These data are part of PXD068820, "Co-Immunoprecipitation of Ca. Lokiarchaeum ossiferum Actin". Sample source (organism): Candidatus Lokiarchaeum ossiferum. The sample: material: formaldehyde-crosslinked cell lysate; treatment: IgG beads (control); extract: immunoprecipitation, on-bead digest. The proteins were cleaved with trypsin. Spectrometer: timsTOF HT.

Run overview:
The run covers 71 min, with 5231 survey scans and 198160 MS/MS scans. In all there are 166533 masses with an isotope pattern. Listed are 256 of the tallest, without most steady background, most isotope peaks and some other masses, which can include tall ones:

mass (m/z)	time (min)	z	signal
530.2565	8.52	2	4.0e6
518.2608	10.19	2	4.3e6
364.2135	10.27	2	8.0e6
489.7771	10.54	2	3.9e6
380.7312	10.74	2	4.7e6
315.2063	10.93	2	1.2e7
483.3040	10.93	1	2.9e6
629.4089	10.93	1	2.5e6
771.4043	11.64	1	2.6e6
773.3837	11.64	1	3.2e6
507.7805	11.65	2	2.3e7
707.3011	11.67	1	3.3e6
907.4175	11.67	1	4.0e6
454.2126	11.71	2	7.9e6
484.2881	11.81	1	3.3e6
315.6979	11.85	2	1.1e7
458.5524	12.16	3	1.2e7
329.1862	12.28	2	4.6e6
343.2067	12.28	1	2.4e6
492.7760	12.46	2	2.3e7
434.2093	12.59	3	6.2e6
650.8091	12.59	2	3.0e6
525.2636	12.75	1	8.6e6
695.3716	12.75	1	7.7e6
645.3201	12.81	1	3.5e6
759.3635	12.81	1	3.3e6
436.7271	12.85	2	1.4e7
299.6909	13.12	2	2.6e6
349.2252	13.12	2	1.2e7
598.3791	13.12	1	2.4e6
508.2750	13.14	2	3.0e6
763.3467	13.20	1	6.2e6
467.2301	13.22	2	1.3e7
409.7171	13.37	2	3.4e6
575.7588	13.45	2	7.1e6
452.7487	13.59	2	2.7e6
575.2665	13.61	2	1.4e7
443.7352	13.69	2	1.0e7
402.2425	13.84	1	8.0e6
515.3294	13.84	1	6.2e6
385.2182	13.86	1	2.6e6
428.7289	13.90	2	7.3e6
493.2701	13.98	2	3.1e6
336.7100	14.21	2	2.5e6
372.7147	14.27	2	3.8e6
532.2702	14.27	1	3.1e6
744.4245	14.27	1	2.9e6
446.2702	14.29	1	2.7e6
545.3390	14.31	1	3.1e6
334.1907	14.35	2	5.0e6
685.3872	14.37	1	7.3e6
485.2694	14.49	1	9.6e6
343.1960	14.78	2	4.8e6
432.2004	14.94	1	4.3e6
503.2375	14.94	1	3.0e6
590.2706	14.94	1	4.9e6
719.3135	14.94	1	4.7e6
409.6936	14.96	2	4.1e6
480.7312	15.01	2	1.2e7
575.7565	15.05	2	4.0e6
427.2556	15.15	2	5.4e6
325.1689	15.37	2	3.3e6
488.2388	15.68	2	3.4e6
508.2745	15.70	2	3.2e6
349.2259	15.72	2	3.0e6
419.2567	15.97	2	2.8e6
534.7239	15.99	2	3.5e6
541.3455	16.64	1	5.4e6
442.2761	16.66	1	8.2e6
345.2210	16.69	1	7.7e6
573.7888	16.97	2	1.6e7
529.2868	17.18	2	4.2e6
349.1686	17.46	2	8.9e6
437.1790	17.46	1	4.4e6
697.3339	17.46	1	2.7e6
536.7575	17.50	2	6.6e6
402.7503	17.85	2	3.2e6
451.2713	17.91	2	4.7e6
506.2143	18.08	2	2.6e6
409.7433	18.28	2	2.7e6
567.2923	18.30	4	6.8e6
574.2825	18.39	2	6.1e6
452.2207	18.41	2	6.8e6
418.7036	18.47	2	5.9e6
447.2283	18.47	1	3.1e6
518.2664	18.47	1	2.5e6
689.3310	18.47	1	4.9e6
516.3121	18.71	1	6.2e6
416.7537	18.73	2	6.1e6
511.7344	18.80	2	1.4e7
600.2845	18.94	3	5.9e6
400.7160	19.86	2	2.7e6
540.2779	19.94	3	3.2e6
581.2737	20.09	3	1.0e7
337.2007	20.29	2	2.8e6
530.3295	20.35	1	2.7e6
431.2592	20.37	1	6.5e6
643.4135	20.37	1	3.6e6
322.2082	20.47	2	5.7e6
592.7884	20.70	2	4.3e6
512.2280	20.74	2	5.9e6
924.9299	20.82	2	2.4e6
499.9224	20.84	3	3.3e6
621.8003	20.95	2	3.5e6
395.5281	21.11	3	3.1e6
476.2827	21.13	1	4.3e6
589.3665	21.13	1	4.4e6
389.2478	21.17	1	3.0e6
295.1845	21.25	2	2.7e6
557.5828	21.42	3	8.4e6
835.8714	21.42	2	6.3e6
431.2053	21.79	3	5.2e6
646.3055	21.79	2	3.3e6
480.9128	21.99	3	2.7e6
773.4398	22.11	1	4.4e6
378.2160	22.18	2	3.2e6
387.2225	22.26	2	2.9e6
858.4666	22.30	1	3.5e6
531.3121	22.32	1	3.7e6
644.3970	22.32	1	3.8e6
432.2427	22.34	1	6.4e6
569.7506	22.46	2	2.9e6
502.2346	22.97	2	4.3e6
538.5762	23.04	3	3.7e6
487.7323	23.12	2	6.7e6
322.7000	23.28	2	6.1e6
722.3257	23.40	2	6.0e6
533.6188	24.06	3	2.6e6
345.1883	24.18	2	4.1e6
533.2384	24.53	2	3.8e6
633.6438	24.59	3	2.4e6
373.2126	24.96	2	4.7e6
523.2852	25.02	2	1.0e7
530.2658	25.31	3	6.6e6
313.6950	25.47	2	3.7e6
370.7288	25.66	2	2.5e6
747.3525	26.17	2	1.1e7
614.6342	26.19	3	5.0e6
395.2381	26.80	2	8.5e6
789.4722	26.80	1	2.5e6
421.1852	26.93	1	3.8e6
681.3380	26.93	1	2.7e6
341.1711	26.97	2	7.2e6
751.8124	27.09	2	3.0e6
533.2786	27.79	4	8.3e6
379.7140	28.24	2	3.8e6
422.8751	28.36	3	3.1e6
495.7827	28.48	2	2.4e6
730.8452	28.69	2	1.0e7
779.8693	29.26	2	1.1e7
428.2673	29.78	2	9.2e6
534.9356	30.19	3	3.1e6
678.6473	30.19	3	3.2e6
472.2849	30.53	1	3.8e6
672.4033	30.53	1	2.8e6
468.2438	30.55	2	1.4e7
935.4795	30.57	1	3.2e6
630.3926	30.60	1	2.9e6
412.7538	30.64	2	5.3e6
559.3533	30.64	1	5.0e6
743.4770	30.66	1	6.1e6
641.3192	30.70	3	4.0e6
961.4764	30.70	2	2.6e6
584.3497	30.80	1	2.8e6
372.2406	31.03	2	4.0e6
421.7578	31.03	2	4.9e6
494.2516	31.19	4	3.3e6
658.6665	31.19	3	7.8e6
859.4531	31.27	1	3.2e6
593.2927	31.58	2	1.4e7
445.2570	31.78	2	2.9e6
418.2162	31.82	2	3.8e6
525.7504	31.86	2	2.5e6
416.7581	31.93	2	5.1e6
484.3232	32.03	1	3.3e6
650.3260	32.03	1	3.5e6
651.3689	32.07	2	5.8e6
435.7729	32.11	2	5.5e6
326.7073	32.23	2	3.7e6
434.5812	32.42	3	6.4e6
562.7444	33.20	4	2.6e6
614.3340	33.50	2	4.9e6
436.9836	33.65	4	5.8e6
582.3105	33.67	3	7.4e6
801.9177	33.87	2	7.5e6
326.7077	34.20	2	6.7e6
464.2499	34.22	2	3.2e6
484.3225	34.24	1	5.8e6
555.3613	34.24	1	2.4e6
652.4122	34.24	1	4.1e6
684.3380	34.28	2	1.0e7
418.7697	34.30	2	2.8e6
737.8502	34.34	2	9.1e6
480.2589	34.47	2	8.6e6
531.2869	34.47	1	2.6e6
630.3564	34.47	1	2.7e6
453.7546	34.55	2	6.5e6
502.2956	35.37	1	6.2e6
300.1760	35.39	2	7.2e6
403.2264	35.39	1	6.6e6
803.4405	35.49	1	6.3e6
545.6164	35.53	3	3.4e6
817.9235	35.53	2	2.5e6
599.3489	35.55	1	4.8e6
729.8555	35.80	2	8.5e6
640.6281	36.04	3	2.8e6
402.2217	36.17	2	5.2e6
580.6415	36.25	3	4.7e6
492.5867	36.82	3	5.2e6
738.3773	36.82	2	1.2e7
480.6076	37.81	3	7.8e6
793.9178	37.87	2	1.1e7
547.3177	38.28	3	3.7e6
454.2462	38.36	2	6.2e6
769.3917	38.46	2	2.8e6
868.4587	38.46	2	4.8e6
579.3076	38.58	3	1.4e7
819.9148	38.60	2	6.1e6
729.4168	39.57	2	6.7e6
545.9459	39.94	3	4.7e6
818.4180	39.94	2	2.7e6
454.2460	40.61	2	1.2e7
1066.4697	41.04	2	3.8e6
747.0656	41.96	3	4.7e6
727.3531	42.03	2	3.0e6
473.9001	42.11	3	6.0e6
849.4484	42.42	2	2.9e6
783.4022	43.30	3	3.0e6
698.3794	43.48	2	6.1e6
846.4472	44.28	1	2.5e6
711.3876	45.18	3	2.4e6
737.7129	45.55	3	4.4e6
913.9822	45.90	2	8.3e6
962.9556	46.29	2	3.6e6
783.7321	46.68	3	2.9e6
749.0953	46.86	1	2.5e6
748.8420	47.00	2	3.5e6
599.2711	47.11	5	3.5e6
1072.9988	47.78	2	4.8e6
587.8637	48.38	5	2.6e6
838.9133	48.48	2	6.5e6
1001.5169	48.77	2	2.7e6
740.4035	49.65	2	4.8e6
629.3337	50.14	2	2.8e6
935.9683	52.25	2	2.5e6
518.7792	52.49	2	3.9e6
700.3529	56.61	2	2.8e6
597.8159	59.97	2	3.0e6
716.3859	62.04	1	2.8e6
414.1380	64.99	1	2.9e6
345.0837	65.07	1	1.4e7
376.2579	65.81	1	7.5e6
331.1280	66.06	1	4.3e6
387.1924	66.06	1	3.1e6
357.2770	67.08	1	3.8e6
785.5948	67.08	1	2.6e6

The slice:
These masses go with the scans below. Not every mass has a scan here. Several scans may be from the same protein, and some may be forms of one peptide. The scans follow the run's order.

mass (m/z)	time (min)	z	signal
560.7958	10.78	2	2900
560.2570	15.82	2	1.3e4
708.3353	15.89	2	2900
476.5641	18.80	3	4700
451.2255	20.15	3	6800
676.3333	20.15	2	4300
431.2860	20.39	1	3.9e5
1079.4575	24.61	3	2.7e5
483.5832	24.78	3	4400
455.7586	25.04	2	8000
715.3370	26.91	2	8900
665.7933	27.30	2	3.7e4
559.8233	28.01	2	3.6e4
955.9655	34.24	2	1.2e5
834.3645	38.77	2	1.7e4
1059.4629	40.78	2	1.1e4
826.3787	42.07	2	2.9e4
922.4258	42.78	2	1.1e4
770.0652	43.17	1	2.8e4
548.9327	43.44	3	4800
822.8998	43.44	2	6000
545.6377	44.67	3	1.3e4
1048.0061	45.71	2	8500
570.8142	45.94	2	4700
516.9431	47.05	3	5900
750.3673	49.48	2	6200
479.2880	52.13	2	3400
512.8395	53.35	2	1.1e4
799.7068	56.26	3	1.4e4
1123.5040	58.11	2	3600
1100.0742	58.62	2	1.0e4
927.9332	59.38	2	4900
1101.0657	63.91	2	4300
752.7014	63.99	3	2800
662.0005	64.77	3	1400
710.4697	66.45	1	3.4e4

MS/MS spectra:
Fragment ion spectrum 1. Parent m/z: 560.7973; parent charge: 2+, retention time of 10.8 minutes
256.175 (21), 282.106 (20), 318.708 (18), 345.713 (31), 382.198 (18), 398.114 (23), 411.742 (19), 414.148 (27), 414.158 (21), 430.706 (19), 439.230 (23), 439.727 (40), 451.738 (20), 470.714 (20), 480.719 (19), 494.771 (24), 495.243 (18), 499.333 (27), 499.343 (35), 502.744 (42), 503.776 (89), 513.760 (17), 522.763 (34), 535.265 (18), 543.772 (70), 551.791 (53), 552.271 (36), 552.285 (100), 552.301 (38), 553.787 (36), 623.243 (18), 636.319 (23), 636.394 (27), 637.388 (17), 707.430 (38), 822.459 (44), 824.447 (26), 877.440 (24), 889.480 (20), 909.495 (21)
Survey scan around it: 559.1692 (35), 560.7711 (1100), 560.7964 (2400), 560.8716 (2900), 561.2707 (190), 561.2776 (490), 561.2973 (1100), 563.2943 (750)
What each peak is: {"499.33": "y(4)", "636.39": "y(5)", "707.43": "y(6)", "822.46": "y(7)", "909.50": "y(8)", "503.78": "y(9)^2", "414.16": "b(4)", "877.44": "b(8)", "494.77": "y(9)-H2O^2", "282.11": "b(3)-NH3", "430.71": "b(8)-NH3^2", "551.79": "prec-H2O^2", "552.29": "prec-NH3^2", "256.18": "internal VR"}
Proposed peptide: NPSDAHVRPK
Reliability: 99%
Source protein: JAB domain-containing protein (NEF87_000056, A0ABY6HMH6)

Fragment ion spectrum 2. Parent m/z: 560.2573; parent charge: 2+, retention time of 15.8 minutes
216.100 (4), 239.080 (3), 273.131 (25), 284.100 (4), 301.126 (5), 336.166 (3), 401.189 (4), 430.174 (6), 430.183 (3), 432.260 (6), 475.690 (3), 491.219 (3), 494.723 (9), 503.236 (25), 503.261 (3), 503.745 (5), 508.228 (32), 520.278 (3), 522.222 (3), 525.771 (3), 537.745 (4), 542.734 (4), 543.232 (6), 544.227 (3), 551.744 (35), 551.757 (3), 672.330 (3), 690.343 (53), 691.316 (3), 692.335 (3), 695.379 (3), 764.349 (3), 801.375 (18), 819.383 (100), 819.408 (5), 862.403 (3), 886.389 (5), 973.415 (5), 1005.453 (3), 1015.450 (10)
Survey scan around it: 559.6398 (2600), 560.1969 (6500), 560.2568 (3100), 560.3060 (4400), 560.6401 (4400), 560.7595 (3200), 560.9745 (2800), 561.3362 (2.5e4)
What each peak is: {"432.26": "y(3)", "690.34": "y(5)", "819.38": "y(6)", "1005.45": "y(7)", "503.24": "y(7)^2", "301.13": "b(2)", "430.17": "b(3)", "973.42": "b(7)", "672.33": "y(5)-H2O", "801.38": "y(6)-H2O", "401.19": "y(6)-H2O^2", "494.72": "y(7)-NH3^2", "284.10": "b(2)-NH3", "273.13": "a(2)", "551.74": "prec-NH3^2"}
Proposed peptide: NWEEEREK
Reliability: 99%
Source protein: GTP-binding protein (NEF87_000831, A0ABY6HM06)

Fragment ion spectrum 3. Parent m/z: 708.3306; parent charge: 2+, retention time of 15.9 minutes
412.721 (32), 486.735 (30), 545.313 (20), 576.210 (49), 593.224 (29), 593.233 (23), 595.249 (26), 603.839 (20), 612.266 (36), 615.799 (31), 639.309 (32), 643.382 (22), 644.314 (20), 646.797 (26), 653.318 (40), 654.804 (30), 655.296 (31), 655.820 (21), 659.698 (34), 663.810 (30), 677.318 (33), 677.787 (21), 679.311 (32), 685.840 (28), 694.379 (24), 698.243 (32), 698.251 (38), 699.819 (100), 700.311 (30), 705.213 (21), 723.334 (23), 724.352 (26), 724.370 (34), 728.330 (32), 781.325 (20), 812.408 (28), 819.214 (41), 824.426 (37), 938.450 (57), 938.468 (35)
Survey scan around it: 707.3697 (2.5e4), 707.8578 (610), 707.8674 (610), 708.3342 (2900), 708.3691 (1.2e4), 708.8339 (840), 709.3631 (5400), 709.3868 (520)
What each peak is: {"593.23": "y(5)", "724.37": "b(6)", "938.45": "b(8)", "576.21": "y(5)-NH3", "699.82": "prec-NH3^2"}
Proposed peptide: RTTTTYVDC[Carbamidomethyl]NGK
Reliability: 90%
Source protein: ATP-dependent endonuclease (NEF87_000455, A0ABY6HKX1)

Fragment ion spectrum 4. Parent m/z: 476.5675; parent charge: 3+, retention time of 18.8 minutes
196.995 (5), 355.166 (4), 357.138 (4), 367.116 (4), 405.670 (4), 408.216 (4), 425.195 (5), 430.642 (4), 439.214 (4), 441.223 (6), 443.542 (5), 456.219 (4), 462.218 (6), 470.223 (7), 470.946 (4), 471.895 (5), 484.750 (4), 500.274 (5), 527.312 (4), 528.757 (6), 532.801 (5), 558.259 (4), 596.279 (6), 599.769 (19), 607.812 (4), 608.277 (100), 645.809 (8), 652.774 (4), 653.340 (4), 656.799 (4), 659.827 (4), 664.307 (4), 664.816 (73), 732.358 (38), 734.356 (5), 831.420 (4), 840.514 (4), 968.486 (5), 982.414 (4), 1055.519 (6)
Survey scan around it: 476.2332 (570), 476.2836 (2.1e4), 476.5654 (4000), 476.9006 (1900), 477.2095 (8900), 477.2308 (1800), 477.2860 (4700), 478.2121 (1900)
What each peak is: {"732.36": "y(7)", "831.42": "y(8)", "968.49": "y(9)", "484.75": "y(9)^2", "1055.52": "y(10)", "608.28": "y(11)^2", "664.82": "y(12)^2", "599.77": "y(11)-NH3^2"}
Proposed peptide: VIC[Carbamidomethyl]SHVGTNPESK
Reliability: 99%
Source protein: Branched-chain amino acid dehydrogenase (NEF87_002604, A0ABY6HV31)

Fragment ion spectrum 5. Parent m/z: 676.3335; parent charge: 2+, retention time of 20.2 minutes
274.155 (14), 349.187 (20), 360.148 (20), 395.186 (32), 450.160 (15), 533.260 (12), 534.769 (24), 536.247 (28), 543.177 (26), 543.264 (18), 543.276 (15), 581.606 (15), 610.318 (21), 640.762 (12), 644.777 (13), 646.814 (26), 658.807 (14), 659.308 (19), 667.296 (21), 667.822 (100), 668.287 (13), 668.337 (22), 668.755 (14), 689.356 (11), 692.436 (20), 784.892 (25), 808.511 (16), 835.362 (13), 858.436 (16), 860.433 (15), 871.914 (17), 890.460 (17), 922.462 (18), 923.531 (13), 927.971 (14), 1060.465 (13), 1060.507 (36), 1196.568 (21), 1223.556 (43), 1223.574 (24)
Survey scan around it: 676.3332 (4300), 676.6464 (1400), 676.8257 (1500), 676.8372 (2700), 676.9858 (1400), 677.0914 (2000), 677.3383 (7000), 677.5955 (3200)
What each peak is: {"1060.51": "y(10)", "1223.56": "y(11)", "349.19": "b(3)", "360.15": "y(3)-NH3", "274.16": "b(2)-H2O", "667.82": "prec-NH3^2", "450.16": "internal YGND"}
Proposed peptide: KYGNDNVIASDR
Reliability: 90%
Source protein: GDP-L-fucose synthase (NEF87_000166, A0ABY6HKD3)

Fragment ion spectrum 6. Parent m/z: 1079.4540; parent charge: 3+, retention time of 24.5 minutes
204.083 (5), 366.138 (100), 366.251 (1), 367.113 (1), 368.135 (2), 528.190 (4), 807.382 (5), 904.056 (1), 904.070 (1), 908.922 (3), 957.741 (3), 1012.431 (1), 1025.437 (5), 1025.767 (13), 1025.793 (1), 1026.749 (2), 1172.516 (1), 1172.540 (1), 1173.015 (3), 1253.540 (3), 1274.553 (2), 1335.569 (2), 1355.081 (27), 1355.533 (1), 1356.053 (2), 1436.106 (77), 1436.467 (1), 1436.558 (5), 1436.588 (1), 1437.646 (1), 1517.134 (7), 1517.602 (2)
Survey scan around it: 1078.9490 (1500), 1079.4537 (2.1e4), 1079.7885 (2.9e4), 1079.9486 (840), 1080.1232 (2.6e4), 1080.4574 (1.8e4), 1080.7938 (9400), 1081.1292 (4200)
What each peak is: none
Proposed peptide: not identified

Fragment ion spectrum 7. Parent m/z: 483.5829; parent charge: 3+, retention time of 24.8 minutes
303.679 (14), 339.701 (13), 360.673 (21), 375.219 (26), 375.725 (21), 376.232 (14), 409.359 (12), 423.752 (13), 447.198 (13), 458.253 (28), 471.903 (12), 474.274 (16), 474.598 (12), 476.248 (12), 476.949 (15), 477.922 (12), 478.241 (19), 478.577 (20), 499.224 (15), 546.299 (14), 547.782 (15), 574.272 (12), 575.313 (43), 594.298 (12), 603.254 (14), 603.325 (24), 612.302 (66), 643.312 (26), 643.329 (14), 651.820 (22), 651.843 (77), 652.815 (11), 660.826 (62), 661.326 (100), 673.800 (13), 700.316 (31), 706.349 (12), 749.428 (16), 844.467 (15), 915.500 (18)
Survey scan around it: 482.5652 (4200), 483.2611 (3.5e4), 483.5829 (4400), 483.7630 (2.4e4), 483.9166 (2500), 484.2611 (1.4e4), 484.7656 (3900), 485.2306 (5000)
What each peak is: {"749.43": "y(6)", "375.22": "y(6)^2", "547.78": "y(9)^2", "612.30": "y(10)^2", "660.83": "y(11)^2", "700.32": "b(6)", "651.82": "b(11)^2", "643.31": "b(11)-NH3^2"}
Proposed peptide: KPETEDFRLEGK
Reliability: 90%
Source protein: ATP-dependent endonuclease (NEF87_000455, A0ABY6HKX1)

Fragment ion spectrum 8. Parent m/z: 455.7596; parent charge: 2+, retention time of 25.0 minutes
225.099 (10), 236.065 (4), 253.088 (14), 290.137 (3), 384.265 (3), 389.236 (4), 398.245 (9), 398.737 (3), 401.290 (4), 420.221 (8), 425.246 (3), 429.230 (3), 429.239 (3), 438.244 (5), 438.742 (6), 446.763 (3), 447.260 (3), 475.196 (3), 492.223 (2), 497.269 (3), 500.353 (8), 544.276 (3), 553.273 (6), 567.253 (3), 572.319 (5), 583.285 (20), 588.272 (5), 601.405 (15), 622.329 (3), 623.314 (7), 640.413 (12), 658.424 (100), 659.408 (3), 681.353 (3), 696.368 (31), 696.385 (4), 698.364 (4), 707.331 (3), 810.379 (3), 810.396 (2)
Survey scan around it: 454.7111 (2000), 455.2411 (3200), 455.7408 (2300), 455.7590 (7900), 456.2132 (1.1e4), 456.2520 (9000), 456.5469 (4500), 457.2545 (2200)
What each peak is: {"401.29": "y(3)", "500.35": "y(4)", "601.41": "y(5)", "658.42": "y(6)", "398.25": "y(7)^2", "253.09": "b(2)", "623.31": "b(6)", "384.27": "y(3)-NH3", "640.41": "y(6)-H2O", "389.24": "y(7)-H2O^2", "492.22": "b(5)-H2O", "225.10": "a(2)"}
Proposed peptide: DHGTVLLR
Reliability: 99%
Source protein: Uncharacterized protein (NEF87_000840, A0ABY6HME3)

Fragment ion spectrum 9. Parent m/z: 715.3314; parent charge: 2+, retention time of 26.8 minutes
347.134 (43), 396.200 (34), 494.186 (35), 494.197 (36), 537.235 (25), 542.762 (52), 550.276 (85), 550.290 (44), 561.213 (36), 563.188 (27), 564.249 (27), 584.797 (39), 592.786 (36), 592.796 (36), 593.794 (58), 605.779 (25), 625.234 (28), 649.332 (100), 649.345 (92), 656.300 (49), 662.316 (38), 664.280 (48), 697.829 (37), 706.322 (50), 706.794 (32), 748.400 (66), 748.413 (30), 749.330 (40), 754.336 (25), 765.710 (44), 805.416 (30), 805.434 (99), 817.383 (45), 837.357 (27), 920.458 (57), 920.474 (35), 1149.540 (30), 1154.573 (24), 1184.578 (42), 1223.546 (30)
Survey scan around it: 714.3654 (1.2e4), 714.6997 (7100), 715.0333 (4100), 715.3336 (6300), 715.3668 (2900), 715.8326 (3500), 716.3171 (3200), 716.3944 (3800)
What each peak is: {"550.28": "y(5)", "649.35": "y(6)", "748.41": "y(7)", "805.43": "y(8)", "920.46": "y(9)", "1184.58": "y(11)", "592.79": "y(11)^2", "347.13": "b(3)", "625.23": "b(5)", "706.32": "prec-H2O^2", "494.19": "internal NTYD"}
Proposed peptide: MNTYDGVVGSCKR
Reliability: 99%
Source protein: Crotonobetainyl-CoA reductase (NEF87_001191, A0ABY6HN16)

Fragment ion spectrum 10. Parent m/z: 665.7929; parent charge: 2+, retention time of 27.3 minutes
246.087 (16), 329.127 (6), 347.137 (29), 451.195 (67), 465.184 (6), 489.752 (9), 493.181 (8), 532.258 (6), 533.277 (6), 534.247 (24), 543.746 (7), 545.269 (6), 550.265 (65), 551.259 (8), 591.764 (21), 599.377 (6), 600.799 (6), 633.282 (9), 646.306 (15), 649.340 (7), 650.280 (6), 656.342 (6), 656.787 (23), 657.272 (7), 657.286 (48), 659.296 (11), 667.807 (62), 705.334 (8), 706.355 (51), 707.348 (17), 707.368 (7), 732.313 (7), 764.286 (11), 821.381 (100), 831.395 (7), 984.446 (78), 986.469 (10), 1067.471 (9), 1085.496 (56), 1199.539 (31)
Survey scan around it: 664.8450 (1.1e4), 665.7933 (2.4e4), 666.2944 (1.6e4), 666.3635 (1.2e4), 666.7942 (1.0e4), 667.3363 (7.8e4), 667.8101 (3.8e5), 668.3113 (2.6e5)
Against scan 9, this peptide measures about 99.08 Da lighter. Recurring here: that scan's b(3). Shifted by that mass: scan 9's y(5) to 451.20 (y(4) here), y(6) to 550.27 (y(5) here), y(7) to 649.34 (y(6) here), y(8) to 706.36 (y(7) here), y(9) to 821.38 (y(8) here).
What each peak is: {"451.20": "y(4)", "550.27": "y(5)", "649.34": "y(6)", "706.36": "y(7)", "821.38": "y(8)", "984.45": "y(9)", "1085.50": "y(10)", "1199.54": "y(11)", "246.09": "b(2)", "347.14": "b(3)", "532.26": "y(5)-H2O", "1067.47": "y(10)-H2O", "534.25": "y(10)-H2O^2", "591.76": "y(11)-NH3^2", "329.13": "b(3)-H2O", "493.18": "b(4)-NH3", "764.29": "b(7)-NH3", "656.79": "prec-H2O^2", "657.29": "prec-NH3^2"}
Proposed peptide: MNTYDGVVGSC[Carbamidomethyl]K
Reliability: 99%
Source protein: Crotonobetainyl-CoA reductase (NEF87_001191, A0ABY6HN16)

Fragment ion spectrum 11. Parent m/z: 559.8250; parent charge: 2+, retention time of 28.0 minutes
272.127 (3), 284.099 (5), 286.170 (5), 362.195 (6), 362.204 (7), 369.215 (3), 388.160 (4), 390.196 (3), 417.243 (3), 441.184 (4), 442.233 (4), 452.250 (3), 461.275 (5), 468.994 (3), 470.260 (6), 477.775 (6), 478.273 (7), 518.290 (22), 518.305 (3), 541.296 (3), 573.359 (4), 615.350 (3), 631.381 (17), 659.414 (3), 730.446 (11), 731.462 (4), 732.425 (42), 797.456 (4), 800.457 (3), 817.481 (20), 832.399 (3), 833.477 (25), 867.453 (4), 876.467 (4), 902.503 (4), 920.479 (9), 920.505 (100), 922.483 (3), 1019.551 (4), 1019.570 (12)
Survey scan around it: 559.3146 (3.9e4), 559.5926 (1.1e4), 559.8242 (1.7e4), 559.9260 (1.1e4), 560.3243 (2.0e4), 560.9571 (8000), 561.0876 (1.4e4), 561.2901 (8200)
What each peak is: {"362.20": "y(3)", "461.28": "y(4)", "518.29": "y(5)", "631.38": "y(6)", "732.43": "y(7)", "833.48": "y(8)", "417.24": "y(8)^2", "920.51": "y(9)", "1019.57": "y(10)", "902.50": "y(9)-H2O", "452.25": "y(9)-NH3^2", "369.22": "b(4)-H2O", "470.26": "b(5)-H2O"}
Proposed peptide: VVSTTLGVNTK
Reliability: 99%
Source protein: dolichyl-phosphooligosaccharide-protein glycotransferase (NEF87_003538, A0ABY6HV96)

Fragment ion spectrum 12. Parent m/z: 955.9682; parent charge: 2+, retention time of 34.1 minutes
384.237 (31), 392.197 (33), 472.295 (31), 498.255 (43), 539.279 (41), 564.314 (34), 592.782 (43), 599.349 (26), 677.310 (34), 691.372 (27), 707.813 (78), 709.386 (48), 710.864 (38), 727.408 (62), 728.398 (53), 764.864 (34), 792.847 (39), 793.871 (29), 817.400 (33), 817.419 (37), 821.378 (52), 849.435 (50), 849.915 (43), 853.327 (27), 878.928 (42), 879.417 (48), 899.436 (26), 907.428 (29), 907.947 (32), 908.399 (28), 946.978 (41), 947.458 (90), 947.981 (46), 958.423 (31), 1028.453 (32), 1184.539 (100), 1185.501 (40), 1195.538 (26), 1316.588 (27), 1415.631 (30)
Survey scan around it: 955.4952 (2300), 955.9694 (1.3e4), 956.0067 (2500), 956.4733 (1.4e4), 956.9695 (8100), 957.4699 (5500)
What each peak is: {"392.20": "y(3)", "821.38": "y(8)", "958.42": "y(9)", "1184.54": "y(11)", "592.78": "y(11)^2", "707.81": "y(13)^2", "727.41": "b(8)", "817.40": "b(17)^2", "709.39": "b(8)-H2O", "946.98": "prec-H2O^2", "947.46": "prec-NH3^2"}
Proposed peptide: VGGIGITEPEHGSDAVNMK
Reliability: 90%
Source protein: Crotonobetainyl-CoA reductase (NEF87_001191, A0ABY6HN16)

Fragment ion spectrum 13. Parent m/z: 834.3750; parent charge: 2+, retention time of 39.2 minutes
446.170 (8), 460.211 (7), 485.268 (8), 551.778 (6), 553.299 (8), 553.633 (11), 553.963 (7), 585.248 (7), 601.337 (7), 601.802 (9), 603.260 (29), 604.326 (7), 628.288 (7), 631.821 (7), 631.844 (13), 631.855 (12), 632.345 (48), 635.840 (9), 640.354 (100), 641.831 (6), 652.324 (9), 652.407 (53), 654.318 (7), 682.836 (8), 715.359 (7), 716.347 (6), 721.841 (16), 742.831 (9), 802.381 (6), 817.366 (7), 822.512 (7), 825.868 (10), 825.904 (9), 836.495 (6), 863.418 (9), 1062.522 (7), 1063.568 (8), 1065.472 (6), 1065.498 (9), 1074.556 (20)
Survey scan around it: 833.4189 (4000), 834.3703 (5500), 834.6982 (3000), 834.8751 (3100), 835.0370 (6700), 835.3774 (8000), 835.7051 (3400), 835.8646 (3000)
What each peak is: {"603.26": "y(5)", "716.35": "y(6)", "863.42": "y(7)", "1062.52": "y(9)", "1065.50": "b(9)", "585.25": "y(5)-H2O", "802.38": "prec-CH4SO^2", "825.87": "prec-NH3^2"}
Proposed peptide: M[Oxidation]LSEEAQFLPDDEK
Reliability: 90%
Source protein: Crotonobetainyl-CoA reductase (NEF87_001191, A0ABY6HN16)

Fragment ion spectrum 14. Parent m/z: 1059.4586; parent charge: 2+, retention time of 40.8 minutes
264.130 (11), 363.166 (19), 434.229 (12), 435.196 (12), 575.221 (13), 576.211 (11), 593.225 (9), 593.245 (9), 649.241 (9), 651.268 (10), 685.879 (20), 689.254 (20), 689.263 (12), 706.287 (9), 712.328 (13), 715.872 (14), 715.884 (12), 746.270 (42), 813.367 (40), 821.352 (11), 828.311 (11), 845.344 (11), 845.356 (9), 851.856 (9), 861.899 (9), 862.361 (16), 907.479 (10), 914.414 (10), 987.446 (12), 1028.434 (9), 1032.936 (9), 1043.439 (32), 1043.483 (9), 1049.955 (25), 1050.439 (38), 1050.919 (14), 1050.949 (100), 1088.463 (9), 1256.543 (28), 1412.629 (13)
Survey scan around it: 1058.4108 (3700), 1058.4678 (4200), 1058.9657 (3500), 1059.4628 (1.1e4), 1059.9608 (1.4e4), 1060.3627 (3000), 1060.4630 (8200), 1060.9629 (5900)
What each peak is: {"434.23": "y(4)", "712.33": "y(6)", "1256.54": "y(11)", "1412.63": "y(13)", "821.35": "y(15)^2", "363.17": "b(3)", "706.29": "b(6)", "862.36": "b(8)", "575.22": "b(5)-NH3", "689.25": "b(6)-NH3", "746.27": "b(7)-NH3", "845.34": "b(8)-NH3", "264.13": "a(2)", "1050.44": "prec-H2O^2", "1050.95": "prec-NH3^2"}
Proposed peptide: QYANDNGVDGVWSYDDATK
Reliability: 40%
Alternative assignments: other, probability 60%

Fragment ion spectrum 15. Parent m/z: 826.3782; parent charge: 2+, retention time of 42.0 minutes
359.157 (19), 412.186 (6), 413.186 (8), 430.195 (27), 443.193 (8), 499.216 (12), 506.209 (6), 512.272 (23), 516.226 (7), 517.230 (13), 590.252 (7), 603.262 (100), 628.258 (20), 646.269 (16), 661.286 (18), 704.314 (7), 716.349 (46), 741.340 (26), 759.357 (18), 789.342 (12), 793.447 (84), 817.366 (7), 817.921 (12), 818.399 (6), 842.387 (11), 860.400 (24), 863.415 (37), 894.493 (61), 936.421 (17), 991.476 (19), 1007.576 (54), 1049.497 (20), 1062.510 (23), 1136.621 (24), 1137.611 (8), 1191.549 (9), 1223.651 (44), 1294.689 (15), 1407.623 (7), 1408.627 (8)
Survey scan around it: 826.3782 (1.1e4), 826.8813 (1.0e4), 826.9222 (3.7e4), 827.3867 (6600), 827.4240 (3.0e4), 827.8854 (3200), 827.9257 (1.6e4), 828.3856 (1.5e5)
Relative to scan 13, this peptide measures about 15.99 Da lighter. The peaks in common include that scan's y(5), y(6), y(7) and y(9). Shifted by that mass: that scan's b(9) to 1049.50.
What each peak is: {"506.21": "y(4)", "603.26": "y(5)", "716.35": "y(6)", "863.42": "y(7)", "991.48": "y(8)", "1062.51": "y(9)", "1191.55": "y(10)", "1407.62": "y(12)", "704.31": "y(12)^2", "590.25": "b(5)", "661.29": "b(6)", "789.34": "b(7)", "936.42": "b(8)", "1049.50": "b(9)", "443.19": "b(4)-H2O", "817.37": "prec-H2O^2", "1408.63": "y(12) isotope"}
Proposed peptide: MLSEEAQFLPDDEK
Reliability: 99%
Source protein: Crotonobetainyl-CoA reductase (NEF87_001191, A0ABY6HN16)

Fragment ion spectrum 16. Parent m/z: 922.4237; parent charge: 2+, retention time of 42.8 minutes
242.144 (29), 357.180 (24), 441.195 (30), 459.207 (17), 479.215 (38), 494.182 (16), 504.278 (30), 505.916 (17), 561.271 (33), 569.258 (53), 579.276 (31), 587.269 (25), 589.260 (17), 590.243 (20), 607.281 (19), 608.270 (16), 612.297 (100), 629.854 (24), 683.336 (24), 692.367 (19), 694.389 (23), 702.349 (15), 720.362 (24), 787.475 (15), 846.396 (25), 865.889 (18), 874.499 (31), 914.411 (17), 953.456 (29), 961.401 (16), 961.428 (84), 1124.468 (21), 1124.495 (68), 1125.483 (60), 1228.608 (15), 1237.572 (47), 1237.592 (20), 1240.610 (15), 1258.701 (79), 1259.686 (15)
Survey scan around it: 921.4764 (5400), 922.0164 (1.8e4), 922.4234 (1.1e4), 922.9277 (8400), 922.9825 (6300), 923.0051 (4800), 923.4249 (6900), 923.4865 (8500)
What each peak is: {"612.30": "y(5)", "683.34": "y(6)", "846.40": "y(7)", "961.43": "y(8)", "1124.50": "y(9)", "1237.57": "y(10)", "865.89": "y(14)^2", "357.18": "b(3)", "607.28": "b(5)", "720.36": "b(6)", "589.26": "b(5)-H2O", "590.24": "b(5)-NH3", "702.35": "b(6)-H2O", "579.28": "a(5)", "692.37": "a(6)", "479.22": "internal DSYL"}
Proposed peptide: IQDSYLYDYASYSQK
Reliability: 99%
Source protein: dolichyl-phosphooligosaccharide-protein glycotransferase (NEF87_003538, A0ABY6HV96)

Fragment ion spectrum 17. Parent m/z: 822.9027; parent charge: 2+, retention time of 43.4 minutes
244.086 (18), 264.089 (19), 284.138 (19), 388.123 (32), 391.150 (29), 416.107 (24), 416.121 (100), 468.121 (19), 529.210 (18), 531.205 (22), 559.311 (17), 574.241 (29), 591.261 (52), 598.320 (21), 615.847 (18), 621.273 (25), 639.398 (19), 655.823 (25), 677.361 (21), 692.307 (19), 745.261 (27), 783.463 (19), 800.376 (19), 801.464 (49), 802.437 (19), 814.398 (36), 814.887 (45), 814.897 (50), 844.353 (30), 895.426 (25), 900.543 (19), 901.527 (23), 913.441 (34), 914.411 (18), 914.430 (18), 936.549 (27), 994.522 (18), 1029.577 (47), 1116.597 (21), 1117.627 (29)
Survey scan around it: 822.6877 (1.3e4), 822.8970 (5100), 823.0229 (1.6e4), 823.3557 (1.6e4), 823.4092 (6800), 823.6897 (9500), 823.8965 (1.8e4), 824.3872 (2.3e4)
What each peak is: {"598.32": "y(5)", "913.44": "y(8)", "677.36": "y(12)^2", "391.15": "b(3)", "895.43": "y(8)-H2O", "914.41": "b(8)-H2O", "264.09": "a(2)"}
Proposed peptide: C[Carbamidomethyl]MVDLLEADNSHLK
Reliability: 90%
Source protein: GDP-L-fucose synthase (NEF87_000166, A0ABY6HKD3)

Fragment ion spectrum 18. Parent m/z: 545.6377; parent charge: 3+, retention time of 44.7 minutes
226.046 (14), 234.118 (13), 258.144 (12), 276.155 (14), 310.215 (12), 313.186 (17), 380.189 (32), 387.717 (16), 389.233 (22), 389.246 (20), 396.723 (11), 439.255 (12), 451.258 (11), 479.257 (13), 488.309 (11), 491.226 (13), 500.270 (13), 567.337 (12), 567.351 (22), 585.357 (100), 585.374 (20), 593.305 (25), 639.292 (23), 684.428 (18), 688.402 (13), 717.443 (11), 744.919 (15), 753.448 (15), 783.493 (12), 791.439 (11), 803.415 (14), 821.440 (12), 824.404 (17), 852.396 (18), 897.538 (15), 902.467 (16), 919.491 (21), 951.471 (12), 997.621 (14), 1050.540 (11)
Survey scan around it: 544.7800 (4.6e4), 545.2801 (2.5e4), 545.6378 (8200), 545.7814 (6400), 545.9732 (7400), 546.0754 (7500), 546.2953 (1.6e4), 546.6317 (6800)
What each peak is: {"276.16": "y(2)", "488.31": "y(4)", "585.36": "y(5)", "684.43": "y(6)", "783.49": "y(7)", "897.54": "y(8)", "567.34": "y(10)^2", "688.40": "y(12)^2", "639.29": "b(5)", "852.40": "b(7)", "951.47": "b(8)", "1050.54": "b(9)", "258.14": "y(2)-H2O", "567.35": "y(5)-H2O", "824.40": "a(7)", "313.19": "internal VNV", "439.26": "internal PVIE"}
Proposed peptide: MQELHVNVVPVIEK
Reliability: 99%
Source protein: CBS domain-containing protein (NEF87_001692, A0ABY6HPI2)

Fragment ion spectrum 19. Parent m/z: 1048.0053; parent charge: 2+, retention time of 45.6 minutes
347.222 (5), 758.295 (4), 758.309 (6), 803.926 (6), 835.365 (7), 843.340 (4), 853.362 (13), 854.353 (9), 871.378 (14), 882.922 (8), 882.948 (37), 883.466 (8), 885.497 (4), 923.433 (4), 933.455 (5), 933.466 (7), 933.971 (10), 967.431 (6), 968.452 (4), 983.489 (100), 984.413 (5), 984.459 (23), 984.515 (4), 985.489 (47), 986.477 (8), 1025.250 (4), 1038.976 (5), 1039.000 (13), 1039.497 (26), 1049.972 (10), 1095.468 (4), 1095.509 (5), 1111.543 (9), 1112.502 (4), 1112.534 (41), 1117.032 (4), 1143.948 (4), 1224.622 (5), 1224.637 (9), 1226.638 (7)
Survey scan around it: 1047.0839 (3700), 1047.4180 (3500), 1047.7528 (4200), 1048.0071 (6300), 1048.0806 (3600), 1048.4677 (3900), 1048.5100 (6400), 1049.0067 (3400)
What each peak is: {"983.49": "y(9)", "1111.54": "y(10)", "1224.62": "y(11)", "882.95": "y(16)^2", "933.47": "y(17)^2", "758.30": "b(7)", "871.38": "b(8)", "984.46": "b(9)", "1112.53": "b(10)", "853.36": "b(8)-H2O", "854.35": "b(8)-NH3", "967.43": "b(9)-NH3", "1095.51": "b(10)-NH3", "1039.00": "prec-H2O^2", "1039.50": "prec-NH3^2", "933.97": "y(17)^2 isotope"}
Proposed peptide: DNTPNDTILQPSTMYGVTK
Reliability: 90%
Source protein: GDP-L-fucose synthase (NEF87_000166, A0ABY6HKD3)

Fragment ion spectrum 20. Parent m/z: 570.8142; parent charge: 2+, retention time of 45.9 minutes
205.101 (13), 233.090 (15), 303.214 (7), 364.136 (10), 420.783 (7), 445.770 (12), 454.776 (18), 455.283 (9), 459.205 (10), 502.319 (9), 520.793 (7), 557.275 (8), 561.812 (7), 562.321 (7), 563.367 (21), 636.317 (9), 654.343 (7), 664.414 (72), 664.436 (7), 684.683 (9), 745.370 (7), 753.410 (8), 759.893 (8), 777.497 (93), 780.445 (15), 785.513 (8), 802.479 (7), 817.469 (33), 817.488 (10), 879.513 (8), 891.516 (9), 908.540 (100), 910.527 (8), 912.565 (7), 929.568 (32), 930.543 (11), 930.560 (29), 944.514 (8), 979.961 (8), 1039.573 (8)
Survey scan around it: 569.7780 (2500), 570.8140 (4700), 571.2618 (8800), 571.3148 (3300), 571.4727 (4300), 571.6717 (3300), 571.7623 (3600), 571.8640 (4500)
What each peak is: {"303.21": "y(2)", "563.37": "y(4)", "664.41": "y(5)", "777.50": "y(6)", "908.54": "y(7)", "454.78": "y(7)^2", "1039.57": "y(8)", "364.14": "b(3)", "891.52": "y(7)-NH3", "445.77": "y(7)-H2O^2", "459.21": "b(4)-H2O", "205.10": "a(2)", "561.81": "prec-H2O^2"}
Proposed peptide: TMMLTLFKR
Reliability: 99%
Source protein: Crotonobetainyl-CoA reductase (NEF87_001191, A0ABY6HN16)

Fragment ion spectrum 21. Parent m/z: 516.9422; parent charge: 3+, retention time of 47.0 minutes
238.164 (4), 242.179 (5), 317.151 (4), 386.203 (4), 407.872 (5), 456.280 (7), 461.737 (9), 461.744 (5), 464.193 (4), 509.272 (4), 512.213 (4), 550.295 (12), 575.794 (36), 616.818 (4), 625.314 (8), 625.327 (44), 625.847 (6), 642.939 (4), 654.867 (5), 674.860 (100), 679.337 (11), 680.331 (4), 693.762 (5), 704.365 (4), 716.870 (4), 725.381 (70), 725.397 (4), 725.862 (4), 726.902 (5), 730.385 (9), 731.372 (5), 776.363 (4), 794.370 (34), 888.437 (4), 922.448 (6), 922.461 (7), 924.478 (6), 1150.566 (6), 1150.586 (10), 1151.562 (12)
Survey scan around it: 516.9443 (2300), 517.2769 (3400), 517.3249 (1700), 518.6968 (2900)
What each peak is: {"550.30": "y(4)", "679.34": "y(5)", "794.37": "y(6)", "922.46": "y(7)", "461.74": "y(7)^2", "1150.57": "y(9)", "575.79": "y(9)^2", "625.33": "y(10)^2", "674.86": "y(11)^2", "725.38": "y(12)^2", "386.20": "y(3)-NH3", "776.36": "y(6)-H2O", "509.27": "y(8)-H2O^2", "616.82": "y(10)-NH3^2", "716.87": "y(12)-NH3^2", "456.28": "internal VDIK"}
Proposed peptide: VTVVDIKDEFIDR
Reliability: 99%
Source protein: Fatty acid oxidation complex subunit alpha (NEF87_005038, A0ABY6HZE6)

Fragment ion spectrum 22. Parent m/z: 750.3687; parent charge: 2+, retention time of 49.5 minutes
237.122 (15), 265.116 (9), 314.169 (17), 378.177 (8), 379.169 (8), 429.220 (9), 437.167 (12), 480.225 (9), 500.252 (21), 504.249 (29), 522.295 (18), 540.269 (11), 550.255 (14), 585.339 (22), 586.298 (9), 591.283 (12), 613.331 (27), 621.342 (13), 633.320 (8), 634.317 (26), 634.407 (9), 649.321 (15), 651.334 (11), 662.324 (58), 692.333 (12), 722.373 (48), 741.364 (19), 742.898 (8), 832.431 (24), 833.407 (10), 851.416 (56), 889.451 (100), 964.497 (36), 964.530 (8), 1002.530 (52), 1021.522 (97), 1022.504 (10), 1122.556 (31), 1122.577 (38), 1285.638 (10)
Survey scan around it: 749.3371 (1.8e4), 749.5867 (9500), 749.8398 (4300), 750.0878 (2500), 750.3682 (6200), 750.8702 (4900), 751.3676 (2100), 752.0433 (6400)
What each peak is: {"522.30": "y(4)", "651.33": "y(5)", "722.37": "y(6)", "851.42": "y(7)", "964.50": "y(8)", "1021.52": "y(9)", "1122.58": "y(10)", "1285.64": "y(11)", "649.32": "b(6)", "633.32": "y(5)-H2O", "634.32": "y(5)-NH3", "833.41": "y(7)-H2O", "692.33": "y(12)-NH3^2", "741.36": "prec-H2O^2", "314.17": "internal LEA", "437.17": "internal DYTG"}
Proposed peptide: VDYTGLEAEFEVK
Reliability: 99%
Source protein: dolichyl-phosphooligosaccharide-protein glycotransferase (NEF87_003538, A0ABY6HV96)

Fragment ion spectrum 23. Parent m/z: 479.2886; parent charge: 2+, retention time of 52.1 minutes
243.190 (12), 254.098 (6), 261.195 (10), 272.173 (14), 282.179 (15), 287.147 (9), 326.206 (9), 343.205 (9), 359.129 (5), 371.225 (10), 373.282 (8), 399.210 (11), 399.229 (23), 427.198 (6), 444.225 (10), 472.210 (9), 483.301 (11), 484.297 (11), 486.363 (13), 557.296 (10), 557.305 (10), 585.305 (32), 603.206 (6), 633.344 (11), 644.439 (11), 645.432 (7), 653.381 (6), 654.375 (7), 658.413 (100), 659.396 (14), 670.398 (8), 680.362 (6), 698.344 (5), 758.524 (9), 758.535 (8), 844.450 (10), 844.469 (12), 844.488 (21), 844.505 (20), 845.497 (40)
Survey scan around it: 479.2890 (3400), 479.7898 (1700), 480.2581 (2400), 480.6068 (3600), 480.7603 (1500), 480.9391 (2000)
What each peak is: {"373.28": "y(3)", "486.36": "y(4)", "658.41": "y(6)", "844.49": "y(7)", "472.21": "b(4)", "585.31": "b(5)", "272.17": "a(2)", "444.23": "a(4)", "557.31": "a(5)"}
Proposed peptide: IWGDILLK
Reliability: 90%
Source protein: ATP-dependent endonuclease (NEF87_000455, A0ABY6HKX1)

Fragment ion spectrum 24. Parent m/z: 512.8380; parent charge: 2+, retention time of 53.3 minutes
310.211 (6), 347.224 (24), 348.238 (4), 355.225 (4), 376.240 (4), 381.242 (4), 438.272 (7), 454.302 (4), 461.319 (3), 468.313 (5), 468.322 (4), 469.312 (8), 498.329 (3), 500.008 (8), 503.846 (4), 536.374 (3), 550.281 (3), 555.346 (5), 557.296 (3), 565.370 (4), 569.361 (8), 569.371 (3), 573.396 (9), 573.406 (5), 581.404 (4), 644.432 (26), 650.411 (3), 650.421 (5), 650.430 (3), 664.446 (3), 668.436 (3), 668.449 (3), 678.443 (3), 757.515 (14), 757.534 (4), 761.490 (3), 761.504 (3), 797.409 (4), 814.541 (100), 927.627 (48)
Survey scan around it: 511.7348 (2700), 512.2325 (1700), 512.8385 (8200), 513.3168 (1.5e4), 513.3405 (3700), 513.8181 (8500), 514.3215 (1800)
What each peak is: {"347.22": "y(3)", "573.40": "y(5)", "644.43": "y(6)", "757.52": "y(7)", "814.54": "y(8)", "927.63": "y(9)", "565.37": "b(6)", "678.44": "b(7)", "761.49": "b(8)-H2O"}
Proposed peptide: PLGLALITVK
Reliability: 99%
Source protein: GTP-binding protein (NEF87_000831, A0ABY6HM06)

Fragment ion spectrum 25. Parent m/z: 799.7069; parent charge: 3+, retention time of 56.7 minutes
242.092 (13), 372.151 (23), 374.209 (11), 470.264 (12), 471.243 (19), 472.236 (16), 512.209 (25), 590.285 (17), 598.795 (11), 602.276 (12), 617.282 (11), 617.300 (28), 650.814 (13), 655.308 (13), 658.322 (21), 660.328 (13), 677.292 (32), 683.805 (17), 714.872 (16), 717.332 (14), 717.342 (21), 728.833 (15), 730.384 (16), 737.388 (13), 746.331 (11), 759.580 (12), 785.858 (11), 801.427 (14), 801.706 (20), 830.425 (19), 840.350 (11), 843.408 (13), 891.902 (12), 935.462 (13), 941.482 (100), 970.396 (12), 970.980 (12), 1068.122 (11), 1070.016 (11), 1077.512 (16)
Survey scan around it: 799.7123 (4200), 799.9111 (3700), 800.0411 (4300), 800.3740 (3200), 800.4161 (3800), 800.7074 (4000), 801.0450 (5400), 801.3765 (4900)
What each peak is: none
Proposed peptide: not identified

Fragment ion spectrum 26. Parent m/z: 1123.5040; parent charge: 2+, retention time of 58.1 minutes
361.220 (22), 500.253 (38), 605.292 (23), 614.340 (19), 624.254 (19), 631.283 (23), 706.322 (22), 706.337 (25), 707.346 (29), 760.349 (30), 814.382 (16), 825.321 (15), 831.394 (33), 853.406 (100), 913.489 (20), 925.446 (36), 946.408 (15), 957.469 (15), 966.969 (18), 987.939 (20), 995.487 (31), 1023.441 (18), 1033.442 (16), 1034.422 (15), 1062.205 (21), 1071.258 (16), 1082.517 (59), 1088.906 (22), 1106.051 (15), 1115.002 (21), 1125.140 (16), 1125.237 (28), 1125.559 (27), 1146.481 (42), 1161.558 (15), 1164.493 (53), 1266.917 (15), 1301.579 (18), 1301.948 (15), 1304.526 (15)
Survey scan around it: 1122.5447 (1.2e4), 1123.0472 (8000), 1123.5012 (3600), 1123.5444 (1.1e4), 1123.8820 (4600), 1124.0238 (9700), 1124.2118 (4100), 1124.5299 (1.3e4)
What each peak is: {"361.22": "y(3)", "605.29": "y(5)", "706.34": "y(6)", "853.41": "y(7)", "995.49": "y(9)", "1082.52": "y(10)", "987.94": "y(18)^2", "1023.44": "y(19)^2", "760.35": "b(7)", "831.39": "b(8)", "946.41": "b(9)", "1033.44": "b(10)", "1164.49": "b(11)", "1146.48": "b(11)-H2O", "1304.53": "b(13)-H2O", "1115.00": "prec-NH3^2"}
Proposed peptide: SIAIMDEADSMSAAFTDESVR
Reliability: 99%
Source protein: dolichyl-phosphooligosaccharide-protein glycotransferase (NEF87_003538, A0ABY6HV96)

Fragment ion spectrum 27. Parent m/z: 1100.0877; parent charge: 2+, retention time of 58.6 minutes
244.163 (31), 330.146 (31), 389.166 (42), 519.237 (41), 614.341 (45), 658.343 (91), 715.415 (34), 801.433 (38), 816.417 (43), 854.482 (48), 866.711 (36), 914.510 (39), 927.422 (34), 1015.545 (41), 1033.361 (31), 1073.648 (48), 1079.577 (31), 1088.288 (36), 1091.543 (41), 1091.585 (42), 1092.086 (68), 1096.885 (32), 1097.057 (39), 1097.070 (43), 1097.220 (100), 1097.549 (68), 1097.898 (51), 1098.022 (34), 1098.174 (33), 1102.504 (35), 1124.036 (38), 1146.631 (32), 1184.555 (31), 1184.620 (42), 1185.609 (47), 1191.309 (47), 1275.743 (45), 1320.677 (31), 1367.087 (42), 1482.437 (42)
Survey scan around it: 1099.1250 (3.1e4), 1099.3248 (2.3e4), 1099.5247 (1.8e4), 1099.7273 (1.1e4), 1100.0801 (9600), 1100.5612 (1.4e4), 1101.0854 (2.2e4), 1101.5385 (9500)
What each peak is: {"658.34": "y(6)", "816.42": "y(8)", "1184.62": "y(12)", "801.43": "b(9)", "914.51": "b(10)", "1015.55": "b(11)", "1091.59": "prec-NH3^2", "1092.09": "prec-NH3^2 isotope"}
Proposed peptide: AQGFGLGGILTPTGIGTPVEEGK
Reliability: 60%
Alternative assignments: other, probability 40%
Source protein: Branched-chain amino acid dehydrogenase (NEF87_002604, A0ABY6HV31), if the peptide is right

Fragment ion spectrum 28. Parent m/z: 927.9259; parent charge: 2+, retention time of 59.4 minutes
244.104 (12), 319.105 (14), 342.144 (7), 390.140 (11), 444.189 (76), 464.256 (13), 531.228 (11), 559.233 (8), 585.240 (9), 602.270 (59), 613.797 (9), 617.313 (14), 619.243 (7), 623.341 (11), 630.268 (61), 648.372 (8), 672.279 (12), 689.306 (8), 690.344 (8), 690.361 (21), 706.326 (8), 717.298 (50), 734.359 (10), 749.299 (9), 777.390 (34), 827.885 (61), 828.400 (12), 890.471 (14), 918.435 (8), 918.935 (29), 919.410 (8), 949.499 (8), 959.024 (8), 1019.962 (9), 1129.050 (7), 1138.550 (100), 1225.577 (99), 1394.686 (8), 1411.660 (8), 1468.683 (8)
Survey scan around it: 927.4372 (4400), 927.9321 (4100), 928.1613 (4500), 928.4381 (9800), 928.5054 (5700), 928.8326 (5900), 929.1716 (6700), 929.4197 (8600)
What each peak is: {"464.26": "y(4)", "648.37": "y(6)", "1138.55": "y(10)", "1225.58": "y(11)", "1411.66": "y(12)", "706.33": "y(12)^2", "1468.68": "y(13)", "827.89": "y(14)^2", "444.19": "b(4)", "630.27": "b(5)", "717.30": "b(6)", "602.27": "a(5)", "689.31": "a(6)", "919.41": "prec-NH3^2", "559.23": "internal EWGW"}
Proposed peptide: AEWGWSPDYDLASMVK
Reliability: 90%
Source protein: GDP-L-fucose synthase (NEF87_000166, A0ABY6HKD3)

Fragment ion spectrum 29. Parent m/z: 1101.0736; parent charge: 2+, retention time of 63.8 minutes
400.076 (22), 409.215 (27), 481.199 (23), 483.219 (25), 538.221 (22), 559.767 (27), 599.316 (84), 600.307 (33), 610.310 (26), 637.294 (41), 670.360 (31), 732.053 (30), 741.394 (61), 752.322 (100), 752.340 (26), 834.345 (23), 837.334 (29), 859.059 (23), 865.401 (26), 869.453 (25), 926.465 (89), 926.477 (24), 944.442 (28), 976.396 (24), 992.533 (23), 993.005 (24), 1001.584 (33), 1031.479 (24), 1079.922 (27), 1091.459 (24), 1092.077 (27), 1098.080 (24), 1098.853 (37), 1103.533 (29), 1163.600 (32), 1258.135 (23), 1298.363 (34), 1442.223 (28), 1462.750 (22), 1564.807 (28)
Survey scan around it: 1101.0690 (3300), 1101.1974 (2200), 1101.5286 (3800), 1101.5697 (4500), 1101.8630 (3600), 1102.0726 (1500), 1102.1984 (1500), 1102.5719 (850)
What each peak is: {"599.32": "y(5)", "670.36": "y(6)", "741.39": "y(7)", "869.45": "y(8)", "926.47": "y(9)", "1564.81": "y(15)", "481.20": "b(4)", "538.22": "b(5)", "637.29": "b(6)", "752.32": "b(7)", "1031.48": "b(10)-H2O", "1092.08": "prec-H2O^2"}
Proposed peptide: AFFDGVDPSILLGQAAPEPTR
Reliability: 90%
Source protein: GTP-binding protein (NEF87_000831, A0ABY6HM06)

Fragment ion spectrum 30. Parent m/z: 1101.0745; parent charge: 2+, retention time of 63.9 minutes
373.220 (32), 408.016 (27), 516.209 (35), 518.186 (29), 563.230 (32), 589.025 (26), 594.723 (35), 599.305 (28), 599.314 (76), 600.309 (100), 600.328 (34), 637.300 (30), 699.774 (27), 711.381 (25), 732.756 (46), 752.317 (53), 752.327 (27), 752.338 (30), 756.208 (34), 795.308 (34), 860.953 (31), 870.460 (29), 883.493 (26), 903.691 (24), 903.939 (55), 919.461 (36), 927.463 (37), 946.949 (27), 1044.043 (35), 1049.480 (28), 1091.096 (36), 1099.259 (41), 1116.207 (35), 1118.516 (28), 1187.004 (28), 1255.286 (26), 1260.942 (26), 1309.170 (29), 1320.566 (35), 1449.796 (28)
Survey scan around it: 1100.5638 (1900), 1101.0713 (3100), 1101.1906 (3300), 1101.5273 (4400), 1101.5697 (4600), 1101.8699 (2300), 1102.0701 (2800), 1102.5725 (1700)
Same precursor as scan 29 and at about the same time. Recurring here: scan 29's b(6), b(7) and y(5).
What each peak is: {"373.22": "y(3)", "599.31": "y(5)", "1449.80": "y(14)", "860.95": "y(17)^2", "637.30": "b(6)", "752.33": "b(7)", "1049.48": "b(10)"}
Proposed peptide: AFFDGVDPSILLGQAAPEPTR
Reliability: 90%
Source protein: GTP-binding protein (NEF87_000831, A0ABY6HM06)

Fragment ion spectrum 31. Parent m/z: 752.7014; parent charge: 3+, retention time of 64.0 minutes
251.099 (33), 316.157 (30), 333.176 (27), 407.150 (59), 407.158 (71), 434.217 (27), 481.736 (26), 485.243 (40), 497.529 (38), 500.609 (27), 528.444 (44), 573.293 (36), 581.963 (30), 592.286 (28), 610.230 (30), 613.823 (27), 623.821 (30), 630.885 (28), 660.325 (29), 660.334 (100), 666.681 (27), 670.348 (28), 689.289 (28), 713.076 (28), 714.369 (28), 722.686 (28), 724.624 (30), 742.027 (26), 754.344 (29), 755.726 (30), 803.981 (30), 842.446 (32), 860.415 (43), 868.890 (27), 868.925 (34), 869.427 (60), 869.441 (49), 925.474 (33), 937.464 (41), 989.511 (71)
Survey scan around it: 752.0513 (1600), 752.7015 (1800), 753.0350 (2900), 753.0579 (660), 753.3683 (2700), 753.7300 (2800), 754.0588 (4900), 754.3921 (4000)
What each peak is: {"333.18": "y(3)", "434.22": "y(4)", "592.29": "y(6)", "868.93": "y(16)^2", "925.47": "y(17)^2", "989.51": "y(18)^2", "407.16": "b(3)", "613.82": "y(12)-H2O^2", "860.42": "y(16)-NH3^2", "251.10": "a(2)", "869.43": "y(16)^2 isotope"}
Proposed peptide: DYQIDTIYHMASLLSATGEK
Reliability: 90%
Source protein: GDP-L-fucose synthase (NEF87_000166, A0ABY6HKD3)

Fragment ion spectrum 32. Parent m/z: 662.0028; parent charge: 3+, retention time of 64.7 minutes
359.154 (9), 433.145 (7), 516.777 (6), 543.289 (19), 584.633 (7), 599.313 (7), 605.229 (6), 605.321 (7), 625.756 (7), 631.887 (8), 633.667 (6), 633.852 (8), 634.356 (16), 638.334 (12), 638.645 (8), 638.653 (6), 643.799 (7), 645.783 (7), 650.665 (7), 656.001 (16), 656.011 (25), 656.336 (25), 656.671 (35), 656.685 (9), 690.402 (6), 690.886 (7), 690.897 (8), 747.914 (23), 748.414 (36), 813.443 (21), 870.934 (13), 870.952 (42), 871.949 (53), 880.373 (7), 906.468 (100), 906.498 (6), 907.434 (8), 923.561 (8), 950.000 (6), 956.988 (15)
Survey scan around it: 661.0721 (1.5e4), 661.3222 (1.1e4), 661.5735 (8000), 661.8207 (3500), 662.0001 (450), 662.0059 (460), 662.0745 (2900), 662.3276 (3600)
What each peak is: {"923.56": "y(8)", "633.85": "y(11)^2", "690.40": "y(12)^2", "747.91": "y(13)^2", "813.44": "y(14)^2", "870.95": "y(15)^2", "906.47": "y(16)^2", "956.99": "y(17)^2", "638.33": "y(17)^3", "359.15": "b(4)", "605.23": "b(6)", "656.00": "prec-H2O^3", "656.34": "prec-NH3^3", "656.67": "prec-NH3^3 isotope", "748.41": "y(13)^2 isotope"}
Proposed peptide: ATADMDLDDISHIINLVK
Reliability: 90%
Source protein: GTP-binding protein (NEF87_000831, A0ABY6HM06)

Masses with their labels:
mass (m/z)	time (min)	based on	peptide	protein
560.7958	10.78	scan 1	NPSDAHVRPK	JAB domain-containing protein (A0ABY6HMH6)
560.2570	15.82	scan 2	NWEEEREK	GTP-binding protein (A0ABY6HM06)
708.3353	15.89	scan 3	RTTTTYVDC[Carbamidomethyl]NGK	ATP-dependent endonuclease (A0ABY6HKX1)
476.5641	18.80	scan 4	VIC[Carbamidomethyl]SHVGTNPESK	Branched-chain amino acid dehydrogenase (A0ABY6HV31)
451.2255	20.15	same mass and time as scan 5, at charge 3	KYGNDNVIASDR	GDP-L-fucose synthase (A0ABY6HKD3)
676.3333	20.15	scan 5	KYGNDNVIASDR	GDP-L-fucose synthase (A0ABY6HKD3)
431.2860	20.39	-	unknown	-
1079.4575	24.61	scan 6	unknown	-
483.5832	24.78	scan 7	KPETEDFRLEGK	ATP-dependent endonuclease (A0ABY6HKX1)
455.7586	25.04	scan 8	DHGTVLLR	Uncharacterized protein (A0ABY6HME3)
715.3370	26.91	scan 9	MNTYDGVVGSCKR	Crotonobetainyl-CoA reductase (A0ABY6HN16)
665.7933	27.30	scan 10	MNTYDGVVGSC[Carbamidomethyl]K	Crotonobetainyl-CoA reductase (A0ABY6HN16)
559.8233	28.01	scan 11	VVSTTLGVNTK	dolichyl-phosphooligosaccharide-protein glycotransferase (A0ABY6HV96)
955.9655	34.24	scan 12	VGGIGITEPEHGSDAVNMK	Crotonobetainyl-CoA reductase (A0ABY6HN16)
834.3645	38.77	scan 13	M[Oxidation]LSEEAQFLPDDEK	Crotonobetainyl-CoA reductase (A0ABY6HN16)
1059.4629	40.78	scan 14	QYANDNGVDGVWSYDDATK (only a guess)	-
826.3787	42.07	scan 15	MLSEEAQFLPDDEK	Crotonobetainyl-CoA reductase (A0ABY6HN16)
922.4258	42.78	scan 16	IQDSYLYDYASYSQK	dolichyl-phosphooligosaccharide-protein glycotransferase (A0ABY6HV96)
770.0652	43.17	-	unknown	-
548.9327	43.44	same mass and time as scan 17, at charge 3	C[Carbamidomethyl]MVDLLEADNSHLK	GDP-L-fucose synthase (A0ABY6HKD3)
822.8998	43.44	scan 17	C[Carbamidomethyl]MVDLLEADNSHLK	GDP-L-fucose synthase (A0ABY6HKD3)
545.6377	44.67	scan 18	MQELHVNVVPVIEK	CBS domain-containing protein (A0ABY6HPI2)
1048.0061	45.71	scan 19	DNTPNDTILQPSTMYGVTK	GDP-L-fucose synthase (A0ABY6HKD3)
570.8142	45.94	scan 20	TMMLTLFKR	Crotonobetainyl-CoA reductase (A0ABY6HN16)
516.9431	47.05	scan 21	VTVVDIKDEFIDR	Fatty acid oxidation complex subunit alpha (A0ABY6HZE6)
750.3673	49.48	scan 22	VDYTGLEAEFEVK	dolichyl-phosphooligosaccharide-protein glycotransferase (A0ABY6HV96)
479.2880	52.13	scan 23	IWGDILLK	ATP-dependent endonuclease (A0ABY6HKX1)
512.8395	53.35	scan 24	PLGLALITVK	GTP-binding protein (A0ABY6HM06)
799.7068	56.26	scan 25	unknown	-
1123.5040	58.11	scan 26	SIAIMDEADSMSAAFTDESVR	dolichyl-phosphooligosaccharide-protein glycotransferase (A0ABY6HV96)
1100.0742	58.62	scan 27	AQGFGLGGILTPTGIGTPVEEGK (uncertain)	Branched-chain amino acid dehydrogenase (A0ABY6HV31), if the peptide is right
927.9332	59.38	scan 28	AEWGWSPDYDLASMVK	GDP-L-fucose synthase (A0ABY6HKD3)
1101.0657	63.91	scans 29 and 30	AFFDGVDPSILLGQAAPEPTR	GTP-binding protein (A0ABY6HM06)
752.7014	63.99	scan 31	DYQIDTIYHMASLLSATGEK	GDP-L-fucose synthase (A0ABY6HKD3)
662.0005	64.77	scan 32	ATADMDLDDISHIINLVK	GTP-binding protein (A0ABY6HM06)
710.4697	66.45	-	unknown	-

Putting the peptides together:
- Scans 2, 24, 29, 30 and 32: 4 peptides of GTP-binding protein (NEF87_000831, A0ABY6HM06). These scans cover residues 2-11, 151-171, 225-232 and 350-367 of its 447 residues.
- Scans 3, 7 and 23: 3 peptides of ATP-dependent endonuclease (NEF87_000455, A0ABY6HKX1). These scans cover residues 49-60, 350-357 and 530-541 of its 660 residues.
- Scans 5, 17, 19, 28 and 31: 5 peptides of GDP-L-fucose synthase (NEF87_000166, A0ABY6HKD3). These scans cover residues 24-35, 66-85, 129-147, 222-235 and 289-304 of its 316 residues.
- Scans 9, 10, 12, 13, 15 and 20: 5 peptides of Crotonobetainyl-CoA reductase (NEF87_001191, A0ABY6HN16). These scans cover residues 91-103, 156-174, 217-225 and 470-483 of its 530 residues.
- Scans 11, 16, 22 and 26: 4 peptides of dolichyl-phosphooligosaccharide-protein glycotransferase (NEF87_003538, A0ABY6HV96). These scans cover residues 726-738, 932-942, 956-970 and 1080-1100 of its 1313 residues.